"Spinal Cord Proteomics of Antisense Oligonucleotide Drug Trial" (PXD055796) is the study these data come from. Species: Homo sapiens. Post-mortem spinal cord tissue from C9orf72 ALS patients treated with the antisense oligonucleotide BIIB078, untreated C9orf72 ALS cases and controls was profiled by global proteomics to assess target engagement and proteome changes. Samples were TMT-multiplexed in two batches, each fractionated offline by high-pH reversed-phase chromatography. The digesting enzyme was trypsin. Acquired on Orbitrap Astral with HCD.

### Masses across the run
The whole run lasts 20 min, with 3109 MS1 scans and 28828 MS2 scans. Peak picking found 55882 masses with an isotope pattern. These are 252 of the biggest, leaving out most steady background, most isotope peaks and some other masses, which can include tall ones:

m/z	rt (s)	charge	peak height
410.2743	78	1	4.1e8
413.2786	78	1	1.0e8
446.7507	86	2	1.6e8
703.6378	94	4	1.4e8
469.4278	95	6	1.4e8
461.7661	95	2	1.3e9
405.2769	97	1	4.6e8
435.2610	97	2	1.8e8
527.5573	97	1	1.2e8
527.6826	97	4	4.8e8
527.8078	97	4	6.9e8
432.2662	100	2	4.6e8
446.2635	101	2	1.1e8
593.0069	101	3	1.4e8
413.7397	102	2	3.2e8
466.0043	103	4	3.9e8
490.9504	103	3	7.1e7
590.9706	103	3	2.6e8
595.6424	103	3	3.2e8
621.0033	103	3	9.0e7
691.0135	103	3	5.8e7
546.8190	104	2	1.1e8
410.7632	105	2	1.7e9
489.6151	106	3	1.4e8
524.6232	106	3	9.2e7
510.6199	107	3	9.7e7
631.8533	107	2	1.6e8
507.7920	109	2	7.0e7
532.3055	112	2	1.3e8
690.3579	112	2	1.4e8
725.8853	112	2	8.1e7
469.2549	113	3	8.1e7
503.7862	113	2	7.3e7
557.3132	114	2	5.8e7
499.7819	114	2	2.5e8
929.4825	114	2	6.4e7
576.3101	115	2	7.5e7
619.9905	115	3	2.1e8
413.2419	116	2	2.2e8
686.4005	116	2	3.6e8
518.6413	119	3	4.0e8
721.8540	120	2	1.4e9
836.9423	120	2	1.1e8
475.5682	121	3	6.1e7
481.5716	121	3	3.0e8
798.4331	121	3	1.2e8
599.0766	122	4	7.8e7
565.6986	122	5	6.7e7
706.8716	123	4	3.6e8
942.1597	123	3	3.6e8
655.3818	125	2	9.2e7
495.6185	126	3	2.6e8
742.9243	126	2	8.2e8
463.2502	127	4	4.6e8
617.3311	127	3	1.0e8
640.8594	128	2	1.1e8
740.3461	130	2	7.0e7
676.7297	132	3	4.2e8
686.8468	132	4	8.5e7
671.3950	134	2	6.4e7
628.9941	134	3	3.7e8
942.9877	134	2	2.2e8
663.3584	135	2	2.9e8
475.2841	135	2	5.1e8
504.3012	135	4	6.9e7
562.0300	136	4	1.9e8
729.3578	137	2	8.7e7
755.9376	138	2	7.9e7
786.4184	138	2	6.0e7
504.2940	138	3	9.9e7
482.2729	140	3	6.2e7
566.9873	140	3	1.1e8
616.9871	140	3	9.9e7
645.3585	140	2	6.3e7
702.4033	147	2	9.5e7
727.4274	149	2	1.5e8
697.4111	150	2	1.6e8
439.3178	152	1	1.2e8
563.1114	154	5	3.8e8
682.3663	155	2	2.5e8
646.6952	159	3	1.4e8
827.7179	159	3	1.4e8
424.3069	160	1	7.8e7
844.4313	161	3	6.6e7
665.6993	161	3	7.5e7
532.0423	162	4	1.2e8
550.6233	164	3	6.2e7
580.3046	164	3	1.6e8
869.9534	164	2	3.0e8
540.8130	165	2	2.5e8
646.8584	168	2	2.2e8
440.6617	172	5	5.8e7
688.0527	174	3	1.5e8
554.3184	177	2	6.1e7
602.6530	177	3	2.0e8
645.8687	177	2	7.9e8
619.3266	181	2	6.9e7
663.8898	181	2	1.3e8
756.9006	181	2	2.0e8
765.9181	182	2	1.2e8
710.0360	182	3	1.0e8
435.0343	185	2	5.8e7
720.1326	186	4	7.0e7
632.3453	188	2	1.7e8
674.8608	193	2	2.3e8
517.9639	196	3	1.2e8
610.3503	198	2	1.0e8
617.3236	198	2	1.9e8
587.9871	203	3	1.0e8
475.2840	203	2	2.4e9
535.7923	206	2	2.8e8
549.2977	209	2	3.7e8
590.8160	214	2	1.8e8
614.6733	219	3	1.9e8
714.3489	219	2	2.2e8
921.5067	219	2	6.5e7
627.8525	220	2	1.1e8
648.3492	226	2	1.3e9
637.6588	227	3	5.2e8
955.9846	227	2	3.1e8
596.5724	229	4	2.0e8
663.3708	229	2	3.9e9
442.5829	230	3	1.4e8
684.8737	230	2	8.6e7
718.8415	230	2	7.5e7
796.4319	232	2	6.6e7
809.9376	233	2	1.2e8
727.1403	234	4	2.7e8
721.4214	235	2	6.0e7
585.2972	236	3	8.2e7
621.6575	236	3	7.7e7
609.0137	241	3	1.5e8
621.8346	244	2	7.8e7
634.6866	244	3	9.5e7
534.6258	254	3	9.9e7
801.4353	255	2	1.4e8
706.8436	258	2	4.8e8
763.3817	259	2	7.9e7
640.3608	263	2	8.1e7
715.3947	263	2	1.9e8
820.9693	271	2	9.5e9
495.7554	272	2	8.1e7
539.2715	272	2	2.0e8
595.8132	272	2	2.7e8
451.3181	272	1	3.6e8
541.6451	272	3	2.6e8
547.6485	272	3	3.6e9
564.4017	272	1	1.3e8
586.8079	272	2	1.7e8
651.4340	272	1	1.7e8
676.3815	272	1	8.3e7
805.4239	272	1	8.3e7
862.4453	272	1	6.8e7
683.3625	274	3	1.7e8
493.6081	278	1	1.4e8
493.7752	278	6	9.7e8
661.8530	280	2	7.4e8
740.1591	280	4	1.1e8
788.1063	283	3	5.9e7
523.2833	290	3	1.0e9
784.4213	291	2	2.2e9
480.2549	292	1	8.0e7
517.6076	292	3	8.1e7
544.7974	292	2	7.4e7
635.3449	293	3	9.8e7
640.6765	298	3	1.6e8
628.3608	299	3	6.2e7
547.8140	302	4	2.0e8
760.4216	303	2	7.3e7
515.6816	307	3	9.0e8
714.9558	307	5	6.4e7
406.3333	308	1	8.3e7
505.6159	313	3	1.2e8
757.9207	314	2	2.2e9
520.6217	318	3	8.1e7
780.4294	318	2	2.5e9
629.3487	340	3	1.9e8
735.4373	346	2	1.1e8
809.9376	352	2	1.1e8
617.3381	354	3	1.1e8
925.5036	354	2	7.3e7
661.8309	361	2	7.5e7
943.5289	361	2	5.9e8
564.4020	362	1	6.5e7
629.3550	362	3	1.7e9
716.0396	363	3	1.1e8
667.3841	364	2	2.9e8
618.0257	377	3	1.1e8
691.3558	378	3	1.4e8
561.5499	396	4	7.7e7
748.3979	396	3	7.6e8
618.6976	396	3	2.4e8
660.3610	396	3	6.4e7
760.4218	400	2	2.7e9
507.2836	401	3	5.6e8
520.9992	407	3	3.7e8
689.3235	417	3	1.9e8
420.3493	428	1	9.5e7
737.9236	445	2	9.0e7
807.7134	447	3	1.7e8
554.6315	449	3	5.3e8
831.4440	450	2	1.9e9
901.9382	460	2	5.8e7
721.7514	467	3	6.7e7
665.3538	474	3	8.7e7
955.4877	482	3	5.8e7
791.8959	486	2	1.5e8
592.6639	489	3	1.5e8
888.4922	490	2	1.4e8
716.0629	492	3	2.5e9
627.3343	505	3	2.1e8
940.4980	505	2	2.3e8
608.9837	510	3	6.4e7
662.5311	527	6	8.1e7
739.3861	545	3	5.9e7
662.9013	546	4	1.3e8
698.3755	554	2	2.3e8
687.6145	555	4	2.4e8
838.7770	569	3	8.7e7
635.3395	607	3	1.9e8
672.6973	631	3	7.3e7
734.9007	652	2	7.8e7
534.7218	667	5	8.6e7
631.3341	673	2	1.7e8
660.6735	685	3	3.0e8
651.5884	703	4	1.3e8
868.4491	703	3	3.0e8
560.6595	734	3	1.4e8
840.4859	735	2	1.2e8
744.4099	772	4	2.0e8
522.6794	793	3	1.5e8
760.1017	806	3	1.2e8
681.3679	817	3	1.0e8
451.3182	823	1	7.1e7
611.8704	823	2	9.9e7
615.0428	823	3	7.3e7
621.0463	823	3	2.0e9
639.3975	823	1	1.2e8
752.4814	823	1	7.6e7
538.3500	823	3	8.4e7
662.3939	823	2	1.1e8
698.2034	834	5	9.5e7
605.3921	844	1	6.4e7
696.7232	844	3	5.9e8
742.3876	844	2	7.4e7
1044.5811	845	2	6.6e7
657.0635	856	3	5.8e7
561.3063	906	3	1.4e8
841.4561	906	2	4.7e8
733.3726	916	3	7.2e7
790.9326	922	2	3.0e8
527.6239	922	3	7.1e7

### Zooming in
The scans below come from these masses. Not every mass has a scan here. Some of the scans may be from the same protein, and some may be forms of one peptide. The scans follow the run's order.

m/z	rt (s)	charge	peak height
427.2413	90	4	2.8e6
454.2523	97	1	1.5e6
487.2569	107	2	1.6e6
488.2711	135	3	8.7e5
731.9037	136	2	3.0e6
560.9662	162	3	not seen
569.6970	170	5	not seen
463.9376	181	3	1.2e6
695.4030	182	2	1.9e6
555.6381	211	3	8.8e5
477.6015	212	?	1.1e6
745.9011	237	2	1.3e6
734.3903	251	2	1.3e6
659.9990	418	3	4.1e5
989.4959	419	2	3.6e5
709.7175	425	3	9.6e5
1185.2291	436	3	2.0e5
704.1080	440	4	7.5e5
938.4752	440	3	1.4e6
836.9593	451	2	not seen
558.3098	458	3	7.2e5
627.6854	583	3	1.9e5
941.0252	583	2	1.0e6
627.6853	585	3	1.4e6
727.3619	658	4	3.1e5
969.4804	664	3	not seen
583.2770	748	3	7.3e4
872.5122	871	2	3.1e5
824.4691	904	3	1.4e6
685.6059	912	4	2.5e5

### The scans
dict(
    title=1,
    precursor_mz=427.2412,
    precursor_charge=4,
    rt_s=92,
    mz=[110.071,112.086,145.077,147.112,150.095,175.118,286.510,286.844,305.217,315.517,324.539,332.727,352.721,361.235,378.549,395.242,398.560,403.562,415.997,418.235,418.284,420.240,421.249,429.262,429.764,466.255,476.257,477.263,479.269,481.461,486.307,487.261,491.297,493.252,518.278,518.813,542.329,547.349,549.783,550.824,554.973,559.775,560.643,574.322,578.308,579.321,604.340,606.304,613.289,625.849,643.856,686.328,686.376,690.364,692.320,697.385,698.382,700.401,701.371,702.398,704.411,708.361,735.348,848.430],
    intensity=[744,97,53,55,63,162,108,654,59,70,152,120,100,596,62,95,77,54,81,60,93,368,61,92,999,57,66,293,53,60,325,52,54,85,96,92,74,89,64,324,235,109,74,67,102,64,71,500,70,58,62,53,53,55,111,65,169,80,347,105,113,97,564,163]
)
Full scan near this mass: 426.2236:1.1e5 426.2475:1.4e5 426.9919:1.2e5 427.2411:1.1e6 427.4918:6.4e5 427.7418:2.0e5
Fragment matches:
175.118 y1 +R
332.727 y3++ +GK(+304.21)
361.235 y4++ +G
429.764 y5++ +H
286.844 y5+++
486.307 y6++ +L
324.539 y6+++
550.824 y7++ +E
643.856 y9++ +GE
420.240 b1 +(+304.21)-N(+0.98)
477.263 b2 +G
606.304 b3 +E
735.348 b4 +E
848.430 b5 +L
493.252 b6++ +H
352.721 y4-NH3++
421.249 y5-NH3++
578.308 a3
547.349 int(GGK(+304.21))
110.071 immonium H
112.086 immonium R-NH3
Candidates:
- (+304.21)-N(+0.98)GEELHGGK(+304.21)R 99%

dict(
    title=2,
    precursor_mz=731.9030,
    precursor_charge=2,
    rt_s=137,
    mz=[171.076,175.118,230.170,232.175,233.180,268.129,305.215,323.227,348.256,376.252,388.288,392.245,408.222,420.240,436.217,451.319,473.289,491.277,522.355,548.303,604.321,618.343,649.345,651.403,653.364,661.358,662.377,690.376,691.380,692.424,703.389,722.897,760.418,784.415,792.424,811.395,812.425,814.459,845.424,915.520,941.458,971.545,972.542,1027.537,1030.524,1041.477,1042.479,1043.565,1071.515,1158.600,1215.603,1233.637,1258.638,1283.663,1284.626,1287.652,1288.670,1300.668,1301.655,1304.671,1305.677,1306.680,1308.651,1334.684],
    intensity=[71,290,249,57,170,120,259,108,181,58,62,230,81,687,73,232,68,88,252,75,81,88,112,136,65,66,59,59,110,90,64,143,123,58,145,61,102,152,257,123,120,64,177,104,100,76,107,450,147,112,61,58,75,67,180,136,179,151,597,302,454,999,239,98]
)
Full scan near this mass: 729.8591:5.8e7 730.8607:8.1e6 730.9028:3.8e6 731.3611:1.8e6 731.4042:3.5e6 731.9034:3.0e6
Fragment matches:
451.319 y1 +K(+304.21)
522.355 y2 +A
814.459 y4 +EY
1043.565 y7 +AAS
420.240 b1 +(+304.21)-D
491.277 b2 +A
649.345 b4 +AS
941.458 b6 +EY
392.245 a1
722.897 precursor-H2O++
305.215 tag ion
Candidates:
- (+304.21)-DAASEYAK(+304.21) 95%

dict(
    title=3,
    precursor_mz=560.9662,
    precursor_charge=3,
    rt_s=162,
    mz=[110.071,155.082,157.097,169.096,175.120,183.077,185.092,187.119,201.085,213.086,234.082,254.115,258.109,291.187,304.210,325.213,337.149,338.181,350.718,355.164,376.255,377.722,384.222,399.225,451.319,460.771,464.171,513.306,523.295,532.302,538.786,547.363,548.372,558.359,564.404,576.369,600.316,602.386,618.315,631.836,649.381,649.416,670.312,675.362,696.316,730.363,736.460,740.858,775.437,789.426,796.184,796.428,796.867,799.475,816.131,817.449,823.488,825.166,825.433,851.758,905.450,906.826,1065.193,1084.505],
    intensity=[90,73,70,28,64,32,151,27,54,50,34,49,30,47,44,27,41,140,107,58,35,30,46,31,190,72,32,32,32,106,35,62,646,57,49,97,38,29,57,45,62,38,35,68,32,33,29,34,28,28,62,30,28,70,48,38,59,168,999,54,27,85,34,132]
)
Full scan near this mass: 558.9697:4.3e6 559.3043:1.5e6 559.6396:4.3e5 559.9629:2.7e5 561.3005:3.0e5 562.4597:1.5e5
Fragment matches:
175.120 y1 +R
338.181 y2 +Y
675.362 y5 +SHI
905.450 y7 +TE
376.255 b1 +(+304.21)-A
576.369 b3 +LS
558.359 b3-H2O
548.372 a3
110.071 immonium H
Candidates:
- (+304.21)-ALSAETESHIYR 99%

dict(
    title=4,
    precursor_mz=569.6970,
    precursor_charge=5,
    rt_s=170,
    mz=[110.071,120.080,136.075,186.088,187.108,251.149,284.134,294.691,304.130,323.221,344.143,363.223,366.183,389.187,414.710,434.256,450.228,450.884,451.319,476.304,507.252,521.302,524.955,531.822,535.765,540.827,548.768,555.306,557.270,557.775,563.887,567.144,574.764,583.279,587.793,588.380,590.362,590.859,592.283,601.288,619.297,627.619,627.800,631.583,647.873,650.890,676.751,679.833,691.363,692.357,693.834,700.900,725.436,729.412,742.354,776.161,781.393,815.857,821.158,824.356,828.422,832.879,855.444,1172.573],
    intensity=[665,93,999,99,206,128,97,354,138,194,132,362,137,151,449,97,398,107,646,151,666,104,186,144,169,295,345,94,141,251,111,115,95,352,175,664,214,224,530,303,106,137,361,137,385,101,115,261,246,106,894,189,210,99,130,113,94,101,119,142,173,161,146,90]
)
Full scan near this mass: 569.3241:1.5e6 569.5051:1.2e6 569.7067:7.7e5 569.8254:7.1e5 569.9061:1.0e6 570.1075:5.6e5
Fragment matches:
451.319 y1 +K(+304.21)
588.380 y2 +H
294.691 y2++
725.436 y3 +H
363.223 y3++
476.304 y5++ +LL
540.827 y6++ +E
590.362 y7++ +V
647.873 y8++ +D
729.412 y9++ +Y
434.256 b1 +(+304.21)-E
691.363 b3 +EQ
828.422 b4 +H
414.710 b4++
450.228 b5++ +A
507.252 b6++ +N
557.775 b7++ +T
601.288 b8++ +S
693.834 b10++ +AN
832.879 b12++ +YD
531.822 y6-H2O++
548.768 b7-H2O++
592.283 b8-H2O++
627.800 b9-H2O++
824.356 b12-NH3++
186.088 int(AN)
251.149 int(LH)
344.143 int(DVE)
110.071 immonium H
136.075 immonium Y
590.859 y7++ iso1
Candidates:
- (+304.21)-EEQHANTSANYDVELLHHK(+304.21) with an M+1 precursor 99%

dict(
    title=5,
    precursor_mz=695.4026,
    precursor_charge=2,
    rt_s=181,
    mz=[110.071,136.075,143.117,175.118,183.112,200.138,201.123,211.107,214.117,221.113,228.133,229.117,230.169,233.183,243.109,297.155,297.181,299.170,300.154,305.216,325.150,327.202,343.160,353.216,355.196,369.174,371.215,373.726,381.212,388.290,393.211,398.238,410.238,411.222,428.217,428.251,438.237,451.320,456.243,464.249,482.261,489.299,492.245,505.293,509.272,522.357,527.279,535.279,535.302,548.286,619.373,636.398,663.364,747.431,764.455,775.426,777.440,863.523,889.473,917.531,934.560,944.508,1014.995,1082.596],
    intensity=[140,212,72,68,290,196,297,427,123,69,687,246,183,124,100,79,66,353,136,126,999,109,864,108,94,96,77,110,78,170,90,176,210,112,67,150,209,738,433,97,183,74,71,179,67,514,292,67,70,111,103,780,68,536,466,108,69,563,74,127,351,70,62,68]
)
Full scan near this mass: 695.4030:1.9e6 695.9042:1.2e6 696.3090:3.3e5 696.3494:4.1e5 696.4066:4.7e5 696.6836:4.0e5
Fragment matches:
451.320 y1 +K(+304.21)
522.357 y2 +A
636.398 y3 +N
764.455 y4 +Q
863.523 y5 +V
934.560 y6 +A
229.117 b2 +EV
343.160 b3 +N
456.243 b4 +L
527.279 b5 +A
619.373 y3-NH3
747.431 y4-NH3
917.531 y6-NH3
211.107 b2-H2O
325.150 b3-H2O
438.237 b4-H2O
509.272 b5-H2O
201.123 a2
428.251 a4
200.138 int(NL-CO)
214.117 int(VN)
228.133 int(NL)
243.109 int(QN)
299.170 int(NLA)
327.202 int(VNL)
398.238 int(VNLA)
Candidates:
- EVNLAVQNAK(+304.21) 99%

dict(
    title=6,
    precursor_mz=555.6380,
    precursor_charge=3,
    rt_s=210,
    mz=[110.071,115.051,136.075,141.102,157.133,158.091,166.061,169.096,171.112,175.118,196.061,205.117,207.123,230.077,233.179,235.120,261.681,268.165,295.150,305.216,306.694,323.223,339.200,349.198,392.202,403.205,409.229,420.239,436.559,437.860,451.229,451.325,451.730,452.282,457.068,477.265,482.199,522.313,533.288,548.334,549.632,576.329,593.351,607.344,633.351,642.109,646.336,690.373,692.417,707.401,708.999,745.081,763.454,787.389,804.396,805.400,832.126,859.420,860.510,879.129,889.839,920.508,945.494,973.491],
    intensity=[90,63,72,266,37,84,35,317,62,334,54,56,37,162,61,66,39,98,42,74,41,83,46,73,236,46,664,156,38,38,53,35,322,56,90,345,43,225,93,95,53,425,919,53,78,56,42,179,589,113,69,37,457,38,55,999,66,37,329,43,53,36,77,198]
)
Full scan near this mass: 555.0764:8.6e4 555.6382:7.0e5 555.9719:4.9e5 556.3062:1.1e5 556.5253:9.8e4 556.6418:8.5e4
Fragment matches:
175.118 y1 +R
409.229 y3 +PH
205.117 y3++
522.313 y4 +L
593.351 y5 +A
692.417 y6 +V
763.454 y7 +A
860.510 y8 +P
420.239 b1 +(+304.21)-D
477.265 b2 +G
576.329 b3 +V
633.351 b4 +G
690.373 b5 +G
805.400 b6 +D
973.491 b8 +PA
158.091 y1-NH3
295.150 y2-NH3
392.202 y3-NH3
787.389 b6-H2O
548.334 a3
945.494 a8
549.632 precursor-H2O+++
115.051 int(GG)
141.102 int(PA-CO)
169.096 int(PA)
171.112 int(AV)
207.123 int(PH-CO)
230.077 int(GGD)
235.120 int(PH)
268.165 int(PAV)
339.200 int(PAVA)
110.071 immonium H
305.216 tag ion
Candidates:
- (+304.21)-DGVGGDPAVALPHR 99%

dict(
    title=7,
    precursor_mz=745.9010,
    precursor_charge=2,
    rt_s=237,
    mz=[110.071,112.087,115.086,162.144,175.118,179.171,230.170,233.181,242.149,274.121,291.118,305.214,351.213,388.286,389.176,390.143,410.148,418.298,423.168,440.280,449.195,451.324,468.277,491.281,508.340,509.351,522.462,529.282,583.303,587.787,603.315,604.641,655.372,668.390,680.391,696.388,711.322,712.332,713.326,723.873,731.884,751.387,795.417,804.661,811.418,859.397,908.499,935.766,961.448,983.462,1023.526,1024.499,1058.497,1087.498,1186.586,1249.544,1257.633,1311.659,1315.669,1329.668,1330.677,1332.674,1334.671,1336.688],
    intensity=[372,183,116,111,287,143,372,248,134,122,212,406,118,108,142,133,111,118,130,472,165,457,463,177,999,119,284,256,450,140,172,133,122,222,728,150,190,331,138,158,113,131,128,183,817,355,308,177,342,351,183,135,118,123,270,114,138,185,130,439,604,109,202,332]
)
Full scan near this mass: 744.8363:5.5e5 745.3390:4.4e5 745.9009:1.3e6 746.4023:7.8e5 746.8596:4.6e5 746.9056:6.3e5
Fragment matches:
451.324 y1 +K(+304.21)
508.340 y2 +G
680.391 y4 +GD
795.417 y5 +D
908.499 y6 +L
1023.526 y7 +D
468.277 b1 +(+304.21)-Y
583.303 b2 +D
696.388 b3 +L
811.418 b4 +D
983.462 b6 +GD
440.280 a1
668.390 a3
305.214 tag ion
Candidates:
- (+304.21)-YDLDGDGK(+304.21) 99%

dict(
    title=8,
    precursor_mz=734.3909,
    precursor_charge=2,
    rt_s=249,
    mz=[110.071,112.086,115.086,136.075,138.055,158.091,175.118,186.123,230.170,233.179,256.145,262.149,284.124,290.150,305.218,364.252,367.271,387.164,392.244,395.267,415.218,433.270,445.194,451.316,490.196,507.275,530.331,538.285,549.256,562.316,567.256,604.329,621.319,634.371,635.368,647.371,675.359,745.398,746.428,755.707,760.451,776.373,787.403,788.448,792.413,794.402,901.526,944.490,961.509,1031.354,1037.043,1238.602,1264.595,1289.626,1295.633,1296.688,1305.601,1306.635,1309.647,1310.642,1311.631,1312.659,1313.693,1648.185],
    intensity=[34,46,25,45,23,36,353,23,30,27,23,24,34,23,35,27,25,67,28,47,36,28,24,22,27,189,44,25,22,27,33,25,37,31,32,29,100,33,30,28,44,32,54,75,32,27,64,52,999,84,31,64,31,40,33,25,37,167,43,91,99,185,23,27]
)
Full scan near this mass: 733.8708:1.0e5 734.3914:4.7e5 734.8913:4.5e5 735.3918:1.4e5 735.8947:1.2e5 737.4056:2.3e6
Fragment matches:
175.118 y1 +R
290.150 y2 +D
567.256 y4 +YN
961.509 y8
392.244 b1 +(+304.21)-S
507.275 b2 +D
604.329 b3 +P
675.359 b4 +A
788.448 b5 +I
901.526 b6 +L
158.091 y1-NH3
387.164 y3-NH3
944.490 y8-NH3
364.252 a1
647.371 a4
760.451 a5
284.124 int(DPA)
395.267 int(PAIL)
112.086 immonium R-NH3
136.075 immonium Y
Candidates:
- (+304.21)-SDPAILYNDR 99%

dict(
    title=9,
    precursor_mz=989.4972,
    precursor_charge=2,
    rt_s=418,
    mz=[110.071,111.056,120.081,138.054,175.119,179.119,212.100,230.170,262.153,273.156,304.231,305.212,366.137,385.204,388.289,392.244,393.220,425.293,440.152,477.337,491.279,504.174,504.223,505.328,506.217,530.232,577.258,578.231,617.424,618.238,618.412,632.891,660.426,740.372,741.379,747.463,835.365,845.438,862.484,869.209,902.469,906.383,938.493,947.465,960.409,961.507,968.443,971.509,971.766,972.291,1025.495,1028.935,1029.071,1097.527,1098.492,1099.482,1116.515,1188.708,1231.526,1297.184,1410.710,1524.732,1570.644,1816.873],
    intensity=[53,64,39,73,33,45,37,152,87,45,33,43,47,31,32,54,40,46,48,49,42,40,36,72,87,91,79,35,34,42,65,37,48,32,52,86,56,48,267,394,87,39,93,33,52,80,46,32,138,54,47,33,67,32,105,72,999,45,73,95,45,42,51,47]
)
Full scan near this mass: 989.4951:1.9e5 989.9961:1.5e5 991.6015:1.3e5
Fragment matches:
175.119 y1 +R
506.217 y5
835.365 y8 +ISE
1116.515 y11 +PPS
1231.526 y12 +D
392.244 b1 +(+304.21)-S
505.328 b2 +I
618.412 b3 +L
747.463 b4 +E
862.484 b5 +D
618.238 y6-NH3
1098.492 y11-H2O
1099.482 y11-NH3
477.337 a2
305.212 tag ion
Candidates:
- (+304.21)-SILEDPPSISEGC(+57.02)GGR 99%

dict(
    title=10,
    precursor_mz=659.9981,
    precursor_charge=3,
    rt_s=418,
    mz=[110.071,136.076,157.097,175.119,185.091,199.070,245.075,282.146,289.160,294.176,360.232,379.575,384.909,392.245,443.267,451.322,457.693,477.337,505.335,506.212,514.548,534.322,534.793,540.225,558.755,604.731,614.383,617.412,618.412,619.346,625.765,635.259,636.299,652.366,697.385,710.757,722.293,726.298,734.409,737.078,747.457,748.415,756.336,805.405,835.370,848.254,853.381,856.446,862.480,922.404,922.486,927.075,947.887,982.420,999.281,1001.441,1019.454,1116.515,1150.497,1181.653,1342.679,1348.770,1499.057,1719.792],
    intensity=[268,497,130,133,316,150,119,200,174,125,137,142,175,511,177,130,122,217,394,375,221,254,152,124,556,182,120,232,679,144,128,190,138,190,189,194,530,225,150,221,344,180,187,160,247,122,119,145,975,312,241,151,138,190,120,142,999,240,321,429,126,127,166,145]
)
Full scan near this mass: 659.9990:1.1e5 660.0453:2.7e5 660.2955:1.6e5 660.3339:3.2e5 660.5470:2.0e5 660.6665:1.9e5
Same neutral mass as scan 9, in a different charge state and at about the same time. Shared peaks include scan 9's b2, b3, b4, b5, y1, y5, y8 and y11.
Fragment matches:
175.119 y1 +R
289.160 y3 +GG
506.212 y5 +GC(+57.02)
635.259 y6 +E
722.293 y7 +S
835.370 y8 +I
922.404 y9 +S
1019.454 y10 +P
1116.515 y11 +P
558.755 y11++
392.245 b1 +(+304.21)-S
505.335 b2 +I
618.412 b3 +L
747.457 b4 +E
862.480 b5 +D
1001.441 y10-H2O
477.337 a2
157.097 int(PS-CO)
185.091 int(PS)
245.075 int(ED)
282.146 int(PPS)
Candidates:
- (+304.21)-SILEDPPSISEGC(+57.02)GGR 99%

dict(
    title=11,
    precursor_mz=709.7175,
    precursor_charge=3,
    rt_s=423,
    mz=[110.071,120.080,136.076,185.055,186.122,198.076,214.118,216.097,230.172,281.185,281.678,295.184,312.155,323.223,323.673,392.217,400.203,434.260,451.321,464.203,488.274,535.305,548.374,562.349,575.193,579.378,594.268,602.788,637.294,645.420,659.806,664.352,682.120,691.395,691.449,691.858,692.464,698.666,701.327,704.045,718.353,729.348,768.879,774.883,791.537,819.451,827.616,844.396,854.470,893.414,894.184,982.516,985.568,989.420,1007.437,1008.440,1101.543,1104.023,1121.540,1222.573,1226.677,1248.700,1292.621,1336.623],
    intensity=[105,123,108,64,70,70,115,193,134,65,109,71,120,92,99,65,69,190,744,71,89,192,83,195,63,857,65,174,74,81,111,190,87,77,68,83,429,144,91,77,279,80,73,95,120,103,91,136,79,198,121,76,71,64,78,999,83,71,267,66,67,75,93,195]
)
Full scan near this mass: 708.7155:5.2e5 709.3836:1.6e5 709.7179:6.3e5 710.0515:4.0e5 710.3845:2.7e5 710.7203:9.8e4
Fragment matches:
451.321 y1 +K(+304.21)
579.378 y2 +Q
692.464 y3 +I
791.537 y4 +V
434.260 b1 +(+304.21)-E
535.305 b2 +T
664.352 b3 +E
893.414 b5 +ND
1008.440 b6 +D
1121.540 b7 +L
1222.573 b8 +T
1336.623 b9 +N
562.349 y2-NH3
281.678 y2-NH3++
704.045 precursor-NH3+++
186.122 int(NV-CO)
214.118 int(NV)
216.097 int(TN)
Candidates:
- (+304.21)-ETENDDLTNVIQK(+304.21) 99%

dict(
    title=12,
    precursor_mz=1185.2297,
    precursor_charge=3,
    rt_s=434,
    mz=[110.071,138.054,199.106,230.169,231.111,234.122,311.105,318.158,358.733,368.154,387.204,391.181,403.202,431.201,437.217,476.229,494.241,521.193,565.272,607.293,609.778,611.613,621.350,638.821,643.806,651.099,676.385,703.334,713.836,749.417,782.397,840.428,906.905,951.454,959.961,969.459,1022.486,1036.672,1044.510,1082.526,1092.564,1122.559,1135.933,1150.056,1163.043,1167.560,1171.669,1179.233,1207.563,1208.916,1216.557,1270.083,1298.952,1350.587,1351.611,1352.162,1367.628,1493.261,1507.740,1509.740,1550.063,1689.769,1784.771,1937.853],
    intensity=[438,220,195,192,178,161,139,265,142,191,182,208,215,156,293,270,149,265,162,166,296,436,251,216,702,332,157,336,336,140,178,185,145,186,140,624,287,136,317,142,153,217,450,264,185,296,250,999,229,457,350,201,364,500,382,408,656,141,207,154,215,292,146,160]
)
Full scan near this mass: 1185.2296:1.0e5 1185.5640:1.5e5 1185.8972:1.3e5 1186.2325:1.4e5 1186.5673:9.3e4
Fragment matches:
1122.559 y10
1351.611 y13 +GGD
621.350 b4
969.459 b7 +C(+57.02)ST
1167.560 b9 +PT
703.334 b11++ +HT
1216.557 b22++
951.454 b7-H2O
643.806 b10-H2O++
1150.056 b21-H2O++
1207.563 b22-H2O++
1179.233 precursor-H2O+++
110.071 immonium H
Candidates:
- (+304.21)-SASAC(+57.02)STPTHTPQDSLTGVGGDVQEAFAQSSR 60%
- another sequence or form 40%

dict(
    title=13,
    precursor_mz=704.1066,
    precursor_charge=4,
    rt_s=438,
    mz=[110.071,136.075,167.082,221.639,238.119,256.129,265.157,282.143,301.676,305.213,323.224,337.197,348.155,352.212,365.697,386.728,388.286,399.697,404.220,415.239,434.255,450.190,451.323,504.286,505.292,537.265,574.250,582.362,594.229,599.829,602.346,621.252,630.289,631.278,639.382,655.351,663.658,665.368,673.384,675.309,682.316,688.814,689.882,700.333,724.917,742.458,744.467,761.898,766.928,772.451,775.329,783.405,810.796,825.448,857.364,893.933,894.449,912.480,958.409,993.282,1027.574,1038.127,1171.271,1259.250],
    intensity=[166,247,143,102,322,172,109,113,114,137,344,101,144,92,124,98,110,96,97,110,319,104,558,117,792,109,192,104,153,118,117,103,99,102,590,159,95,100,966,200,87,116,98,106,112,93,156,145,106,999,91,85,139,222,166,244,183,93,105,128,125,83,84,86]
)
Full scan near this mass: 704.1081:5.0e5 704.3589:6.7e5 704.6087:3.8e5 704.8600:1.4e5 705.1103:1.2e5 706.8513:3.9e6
Fragment matches:
451.323 y1 +K(+304.21)
582.362 y2 +M
639.382 y3 +G
825.448 y5 +GE
912.480 y6 +S
893.933 y14++
434.255 b1 +(+304.21)-E
505.292 b2 +A
602.346 b3 +P
673.384 b4 +A
772.451 b5 +V
1027.574 b8 +PSA
404.220 y5-H2O++
238.119 int(PSA-H2O)
256.129 int(PSA)
282.143 int(PPS)
348.155 int(PSY)
537.265 int(PSAPPS)
574.250 int(PPSYE)
136.075 immonium Y
305.213 tag ion
Candidates:
- (+304.21)-EAPAVPSAPPSYEEATSGEGMK(+304.21) 99%

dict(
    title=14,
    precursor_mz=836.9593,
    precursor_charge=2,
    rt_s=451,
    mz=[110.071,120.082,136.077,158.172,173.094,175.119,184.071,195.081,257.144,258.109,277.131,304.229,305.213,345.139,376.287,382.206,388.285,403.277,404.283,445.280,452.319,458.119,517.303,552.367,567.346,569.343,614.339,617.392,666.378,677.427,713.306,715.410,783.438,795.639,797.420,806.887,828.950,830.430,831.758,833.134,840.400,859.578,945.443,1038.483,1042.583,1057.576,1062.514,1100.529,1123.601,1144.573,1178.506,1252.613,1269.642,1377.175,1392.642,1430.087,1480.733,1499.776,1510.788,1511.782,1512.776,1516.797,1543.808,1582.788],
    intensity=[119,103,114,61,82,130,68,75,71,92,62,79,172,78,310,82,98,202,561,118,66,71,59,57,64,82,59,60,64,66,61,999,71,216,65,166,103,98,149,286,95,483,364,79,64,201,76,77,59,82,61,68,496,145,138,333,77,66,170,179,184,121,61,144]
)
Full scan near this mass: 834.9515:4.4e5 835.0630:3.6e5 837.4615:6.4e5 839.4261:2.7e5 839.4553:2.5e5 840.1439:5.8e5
Fragment matches:
175.119 y1 +R
715.410 y6
830.430 y7 +D
1269.642 y11
404.283 b1 +(+304.21)-V
1144.573 b8
1252.613 y11-NH3
376.287 a1
305.213 tag ion
Candidates:
- (+304.21)-VPDVQDGELQLR 99%

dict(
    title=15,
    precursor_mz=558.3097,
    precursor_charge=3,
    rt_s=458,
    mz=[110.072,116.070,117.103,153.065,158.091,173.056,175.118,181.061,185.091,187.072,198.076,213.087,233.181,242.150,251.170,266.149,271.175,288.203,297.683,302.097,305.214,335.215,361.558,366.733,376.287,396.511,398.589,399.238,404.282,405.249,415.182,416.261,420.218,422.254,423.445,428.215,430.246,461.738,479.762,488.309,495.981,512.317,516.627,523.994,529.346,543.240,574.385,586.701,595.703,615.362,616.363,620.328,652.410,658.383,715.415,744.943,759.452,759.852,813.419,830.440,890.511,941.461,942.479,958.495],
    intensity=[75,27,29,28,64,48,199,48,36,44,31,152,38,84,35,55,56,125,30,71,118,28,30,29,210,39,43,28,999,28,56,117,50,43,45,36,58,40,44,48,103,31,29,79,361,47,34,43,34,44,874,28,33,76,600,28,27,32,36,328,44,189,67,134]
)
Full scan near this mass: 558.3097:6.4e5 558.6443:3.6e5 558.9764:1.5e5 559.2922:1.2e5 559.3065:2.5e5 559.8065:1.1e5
Same neutral mass as scan 14, in a different charge state and at about the same time. The peaks in common include that scan's b1, y1, y6 and y7.
Fragment matches:
175.118 y1 +R
288.203 y2 +L
416.261 y3 +Q
529.346 y4 +L
658.383 y5 +E
715.415 y6 +G
830.440 y7 +D
958.495 y8 +Q
404.282 b1 +(+304.21)-V
616.363 b3 +PD
158.091 y1-NH3
271.175 y2-NH3
399.238 y3-NH3
512.317 y4-NH3
941.461 y8-NH3
376.287 a1
173.056 int(DG)
185.091 int(PD-CO)
187.072 int(GE)
213.087 int(PD)
242.150 int(LQ)
302.097 int(DGE)
415.182 int(DGEL)
428.215 int(GELQ)
305.214 tag ion
Candidates:
- (+304.21)-VPDVQDGELQLR 99%

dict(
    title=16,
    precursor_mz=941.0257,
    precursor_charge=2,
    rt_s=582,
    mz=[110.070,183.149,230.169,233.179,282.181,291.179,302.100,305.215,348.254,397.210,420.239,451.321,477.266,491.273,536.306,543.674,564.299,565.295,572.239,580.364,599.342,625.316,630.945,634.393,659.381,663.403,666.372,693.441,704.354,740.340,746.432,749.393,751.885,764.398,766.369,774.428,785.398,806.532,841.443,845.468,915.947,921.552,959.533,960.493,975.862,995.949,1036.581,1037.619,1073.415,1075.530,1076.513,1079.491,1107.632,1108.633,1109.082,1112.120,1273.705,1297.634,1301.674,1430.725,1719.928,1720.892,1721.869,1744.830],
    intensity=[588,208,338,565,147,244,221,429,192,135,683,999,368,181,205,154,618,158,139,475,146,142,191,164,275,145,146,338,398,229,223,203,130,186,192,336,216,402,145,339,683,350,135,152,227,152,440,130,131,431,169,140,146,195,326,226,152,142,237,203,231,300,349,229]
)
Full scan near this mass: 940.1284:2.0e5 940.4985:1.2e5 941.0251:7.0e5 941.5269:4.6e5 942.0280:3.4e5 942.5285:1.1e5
Fragment matches:
451.321 y1 +K(+304.21)
580.364 y2 +E
693.441 y3 +L
806.532 y4 +L
921.552 y5 +D
1036.581 y6 +D
1107.632 y7 +A
659.381 y9++ +PI
420.239 b1 +(+304.21)-D
477.266 b2 +G
564.299 b3 +S
774.428 b5 +PI
845.468 b6 +A
960.493 b7 +D
1075.530 b8 +D
1301.674 b10 +LL
1430.725 b11 +E
536.306 a3
746.432 a5
282.181 int(PIA)
302.100 int(ADD)
397.210 int(PIAD)
625.316 int(PIADDL)
305.215 tag ion
1108.633 y7 iso1
Candidates:
- (+304.21)-DGSPIADDLLEK(+304.21) 99%

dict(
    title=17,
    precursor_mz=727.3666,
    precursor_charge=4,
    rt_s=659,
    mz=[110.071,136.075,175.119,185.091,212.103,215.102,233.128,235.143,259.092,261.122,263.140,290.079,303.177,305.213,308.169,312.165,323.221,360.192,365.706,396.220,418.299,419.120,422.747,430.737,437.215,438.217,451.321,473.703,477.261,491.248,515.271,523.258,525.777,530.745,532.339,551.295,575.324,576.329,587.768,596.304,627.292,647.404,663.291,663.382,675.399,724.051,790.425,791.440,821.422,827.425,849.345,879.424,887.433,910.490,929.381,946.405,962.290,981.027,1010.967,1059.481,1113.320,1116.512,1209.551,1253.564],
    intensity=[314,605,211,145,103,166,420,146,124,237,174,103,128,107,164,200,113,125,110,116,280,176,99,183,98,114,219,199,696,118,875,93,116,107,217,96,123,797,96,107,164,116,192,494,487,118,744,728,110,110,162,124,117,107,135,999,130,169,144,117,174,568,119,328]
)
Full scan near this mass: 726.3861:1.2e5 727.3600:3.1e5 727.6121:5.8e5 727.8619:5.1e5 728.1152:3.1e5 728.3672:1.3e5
Fragment matches:
175.119 y1 +R
303.177 y2 +Q
663.291 y5 +C(+57.02)AE
849.345 y7 +AD
946.405 y8 +P
473.703 y8++
1059.481 y9 +I
1116.512 y10 +G
1253.564 y11 +H
627.292 y11++
879.424 y15++
477.261 b2 +(+304.21)-GD
576.329 b3 +V
675.399 b4 +V
790.425 b5 +D
981.027 b15++
929.381 y8-NH3
647.404 a4
215.102 int(DV)
233.128 int(PY-CO)
235.143 int(YV-CO)
261.122 int(PY)
263.140 int(YV)
308.169 int(IHG)
360.192 int(PYV)
437.215 int(EIHG)
491.248 int(VYVE)
110.071 immonium H
136.075 immonium Y
305.213 tag ion
Candidates:
- (+304.21)-GDVVDPYVYVEIHGIPADC(+57.02)AEQR 90%

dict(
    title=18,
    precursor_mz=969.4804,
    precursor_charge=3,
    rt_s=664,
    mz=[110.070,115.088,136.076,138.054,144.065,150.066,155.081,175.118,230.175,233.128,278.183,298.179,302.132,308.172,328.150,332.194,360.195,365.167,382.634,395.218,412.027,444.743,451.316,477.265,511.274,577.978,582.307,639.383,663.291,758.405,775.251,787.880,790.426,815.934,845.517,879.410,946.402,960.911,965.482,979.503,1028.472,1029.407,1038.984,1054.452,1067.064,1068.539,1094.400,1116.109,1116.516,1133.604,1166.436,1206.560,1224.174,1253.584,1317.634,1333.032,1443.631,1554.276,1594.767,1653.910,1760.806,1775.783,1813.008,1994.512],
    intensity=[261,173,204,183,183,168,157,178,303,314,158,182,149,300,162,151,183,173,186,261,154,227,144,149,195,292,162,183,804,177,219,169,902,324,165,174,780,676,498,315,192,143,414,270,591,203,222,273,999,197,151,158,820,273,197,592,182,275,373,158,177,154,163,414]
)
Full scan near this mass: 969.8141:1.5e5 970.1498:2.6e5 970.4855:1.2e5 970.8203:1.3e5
Same neutral mass as scan 17, in a different charge state and at about the same time. Shared peaks include scan 17's b2, b5, y1, y5, y8, y10, y11 and y15++.
Fragment matches:
175.118 y1 +R
663.291 y5
946.402 y8 +PAD
1116.516 y10 +GI
1253.584 y11 +H
1594.767 y14 +VEI
879.410 y15++ +Y
477.265 b2 +(+304.21)-GD
790.426 b5 +VVD
308.172 int(IHG)
360.195 int(PYV)
110.070 immonium H
136.076 immonium Y
Candidates:
- (+304.21)-GDVVDPYVYVEIHGIPADC(+57.02)AEQR 90%

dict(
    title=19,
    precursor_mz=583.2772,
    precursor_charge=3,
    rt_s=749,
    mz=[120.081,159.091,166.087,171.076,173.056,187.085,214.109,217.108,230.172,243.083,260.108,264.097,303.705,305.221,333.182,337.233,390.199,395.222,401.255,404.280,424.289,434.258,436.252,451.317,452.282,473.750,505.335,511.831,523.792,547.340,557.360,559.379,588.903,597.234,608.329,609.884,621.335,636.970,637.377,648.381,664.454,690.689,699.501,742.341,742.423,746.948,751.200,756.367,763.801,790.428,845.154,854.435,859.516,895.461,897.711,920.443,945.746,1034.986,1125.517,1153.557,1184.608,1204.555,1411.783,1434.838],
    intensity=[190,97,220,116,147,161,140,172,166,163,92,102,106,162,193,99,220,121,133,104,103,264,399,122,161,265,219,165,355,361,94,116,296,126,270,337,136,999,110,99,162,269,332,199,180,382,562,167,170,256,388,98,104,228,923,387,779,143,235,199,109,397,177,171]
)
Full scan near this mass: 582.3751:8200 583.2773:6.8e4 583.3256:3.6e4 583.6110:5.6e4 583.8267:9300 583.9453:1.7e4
Fragment matches:
166.087 y1 +F
505.335 b2 +(+304.21)-TV
637.377 a3
120.081 immonium F
Candidates:
- (+304.21)-TVC(+57.02)VEMGDVESAF 60%
- another sequence or form 40%

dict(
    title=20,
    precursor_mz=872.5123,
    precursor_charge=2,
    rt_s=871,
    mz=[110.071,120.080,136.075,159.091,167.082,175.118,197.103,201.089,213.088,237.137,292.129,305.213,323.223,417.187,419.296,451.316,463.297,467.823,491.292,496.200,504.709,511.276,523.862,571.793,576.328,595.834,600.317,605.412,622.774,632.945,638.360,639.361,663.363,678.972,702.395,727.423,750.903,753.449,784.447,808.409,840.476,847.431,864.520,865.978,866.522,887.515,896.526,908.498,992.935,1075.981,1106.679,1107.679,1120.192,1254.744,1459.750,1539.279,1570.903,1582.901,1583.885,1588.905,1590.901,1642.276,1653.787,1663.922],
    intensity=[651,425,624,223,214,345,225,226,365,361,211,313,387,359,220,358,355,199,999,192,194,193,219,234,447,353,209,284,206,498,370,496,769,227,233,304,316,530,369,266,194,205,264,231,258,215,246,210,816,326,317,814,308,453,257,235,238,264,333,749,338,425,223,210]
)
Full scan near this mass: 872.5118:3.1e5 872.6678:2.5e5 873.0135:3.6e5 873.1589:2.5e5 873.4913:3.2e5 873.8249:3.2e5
Fragment matches:
175.118 y1 +R
896.526 y10
491.292 b1 +(+304.21)-W
638.360 b2 +F
463.297 a1
120.080 immonium F
159.091 immonium W
305.213 tag ion
Candidates:
- (+304.21)-WFPLLGAPAGAALR 90%

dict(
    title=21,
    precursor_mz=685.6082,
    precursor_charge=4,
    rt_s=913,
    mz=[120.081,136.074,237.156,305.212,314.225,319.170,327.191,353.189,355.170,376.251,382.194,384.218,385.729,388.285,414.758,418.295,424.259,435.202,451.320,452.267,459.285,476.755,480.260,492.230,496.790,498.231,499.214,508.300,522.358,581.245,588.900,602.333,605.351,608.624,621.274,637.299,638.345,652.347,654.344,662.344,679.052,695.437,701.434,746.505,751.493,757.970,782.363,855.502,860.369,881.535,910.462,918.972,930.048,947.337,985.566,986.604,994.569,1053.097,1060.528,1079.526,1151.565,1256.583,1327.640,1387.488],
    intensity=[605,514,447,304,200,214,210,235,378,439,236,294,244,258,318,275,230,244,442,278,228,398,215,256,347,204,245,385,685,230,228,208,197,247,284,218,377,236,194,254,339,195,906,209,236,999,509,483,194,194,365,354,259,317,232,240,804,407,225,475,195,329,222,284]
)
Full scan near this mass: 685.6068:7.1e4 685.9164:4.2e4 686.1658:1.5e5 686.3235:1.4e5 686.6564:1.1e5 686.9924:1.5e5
Fragment matches:
319.170 y3 +GSR
782.363 y7
1079.526 y10 +PSL
376.251 b1 +(+304.21)-A
855.502 b5
120.081 immonium F
305.212 tag ion
Candidates:
- (+304.21)-APPWVPAM(+15.99)GFTLAPSLGC(+57.02)FVGSR with an M+1 precursor 45%
- (+304.21)-APPWVP(+15.99)AMGFTLAPSLGC(+57.02)FVGSR with an M+1 precursor 15%
- another sequence or form 40%

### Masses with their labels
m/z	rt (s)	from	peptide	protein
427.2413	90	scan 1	(+304.21)-N(+0.98)GEELHGGK(+304.21)R	VPS35
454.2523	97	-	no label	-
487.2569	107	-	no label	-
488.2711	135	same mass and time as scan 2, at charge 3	(+304.21)-DAASEYAK(+304.21)	NLN
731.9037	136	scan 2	(+304.21)-DAASEYAK(+304.21)	NLN
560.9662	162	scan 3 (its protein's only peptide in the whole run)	(+304.21)-ALSAETESHIYR	CYB561D2 (rests on one peptide)
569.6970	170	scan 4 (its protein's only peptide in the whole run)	(+304.21)-EEQHANTSANYDVELLHHK(+304.21) with an M+1 precursor	INTS13 (rests on one peptide)
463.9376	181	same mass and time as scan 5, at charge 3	EVNLAVQNAK(+304.21)	ALDH9A1
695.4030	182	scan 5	EVNLAVQNAK(+304.21)	ALDH9A1
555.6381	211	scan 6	(+304.21)-DGVGGDPAVALPHR	LMAN1
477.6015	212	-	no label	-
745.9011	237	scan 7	(+304.21)-YDLDGDGK(+304.21)	VSNL1
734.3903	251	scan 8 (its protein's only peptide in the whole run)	(+304.21)-SDPAILYNDR	PDE1C (rests on one peptide)
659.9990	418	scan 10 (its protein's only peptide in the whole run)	(+304.21)-SILEDPPSISEGC(+57.02)GGR	INTS13 (rests on one peptide)
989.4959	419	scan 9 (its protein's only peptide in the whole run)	(+304.21)-SILEDPPSISEGC(+57.02)GGR	INTS13 (rests on one peptide)
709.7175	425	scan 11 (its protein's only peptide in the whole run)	(+304.21)-ETENDDLTNVIQK(+304.21)	IPO7 (rests on one peptide)
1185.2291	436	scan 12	(+304.21)-SASAC(+57.02)STPTHTPQDSLTGVGGDVQEAFAQSSR (uncertain)	DTNA, if the peptide is right
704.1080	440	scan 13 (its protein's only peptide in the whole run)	(+304.21)-EAPAVPSAPPSYEEATSGEGMK(+304.21)	FAIM2 (rests on one peptide)
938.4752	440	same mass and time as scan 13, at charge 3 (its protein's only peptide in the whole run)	(+304.21)-EAPAVPSAPPSYEEATSGEGMK(+304.21)	FAIM2 (rests on one peptide)
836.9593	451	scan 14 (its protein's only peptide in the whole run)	(+304.21)-VPDVQDGELQLR	PLEC (rests on one peptide)
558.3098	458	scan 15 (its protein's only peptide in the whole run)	(+304.21)-VPDVQDGELQLR	PLEC (rests on one peptide)
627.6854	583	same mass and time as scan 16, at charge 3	(+304.21)-DGSPIADDLLEK(+304.21)	NLN
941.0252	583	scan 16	(+304.21)-DGSPIADDLLEK(+304.21)	NLN
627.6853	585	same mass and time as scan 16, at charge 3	(+304.21)-DGSPIADDLLEK(+304.21)	NLN
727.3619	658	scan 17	(+304.21)-GDVVDPYVYVEIHGIPADC(+57.02)AEQR	PLCL2
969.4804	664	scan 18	(+304.21)-GDVVDPYVYVEIHGIPADC(+57.02)AEQR	PLCL2
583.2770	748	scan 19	(+304.21)-TVC(+57.02)VEMGDVESAF (uncertain)	ALDH9A1, if the peptide is right
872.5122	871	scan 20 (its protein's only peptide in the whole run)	(+304.21)-WFPLLGAPAGAALR	RASAL3 (rests on one peptide)
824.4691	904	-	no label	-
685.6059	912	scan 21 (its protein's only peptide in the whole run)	(+304.21)-APPWVPAM(+15.99)GFTLAPSLGC(+57.02)FVGSR with an M+1 precursor (only a guess)	TSPO, if the peptide is right (rests on one peptide)

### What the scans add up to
- Scans 2 and 16: 2 peptides of Neurolysin, mitochondrial (NLN, Q9BYT8). These scans cover residues 551-562 and 595-602 of its 704 residues.
- Scans 4, 9 and 10: 2 peptides of Integrator complex subunit 13 (INTS13, Q9NVM9). These scans cover residues 269-287 and 394-409 of its 706 residues.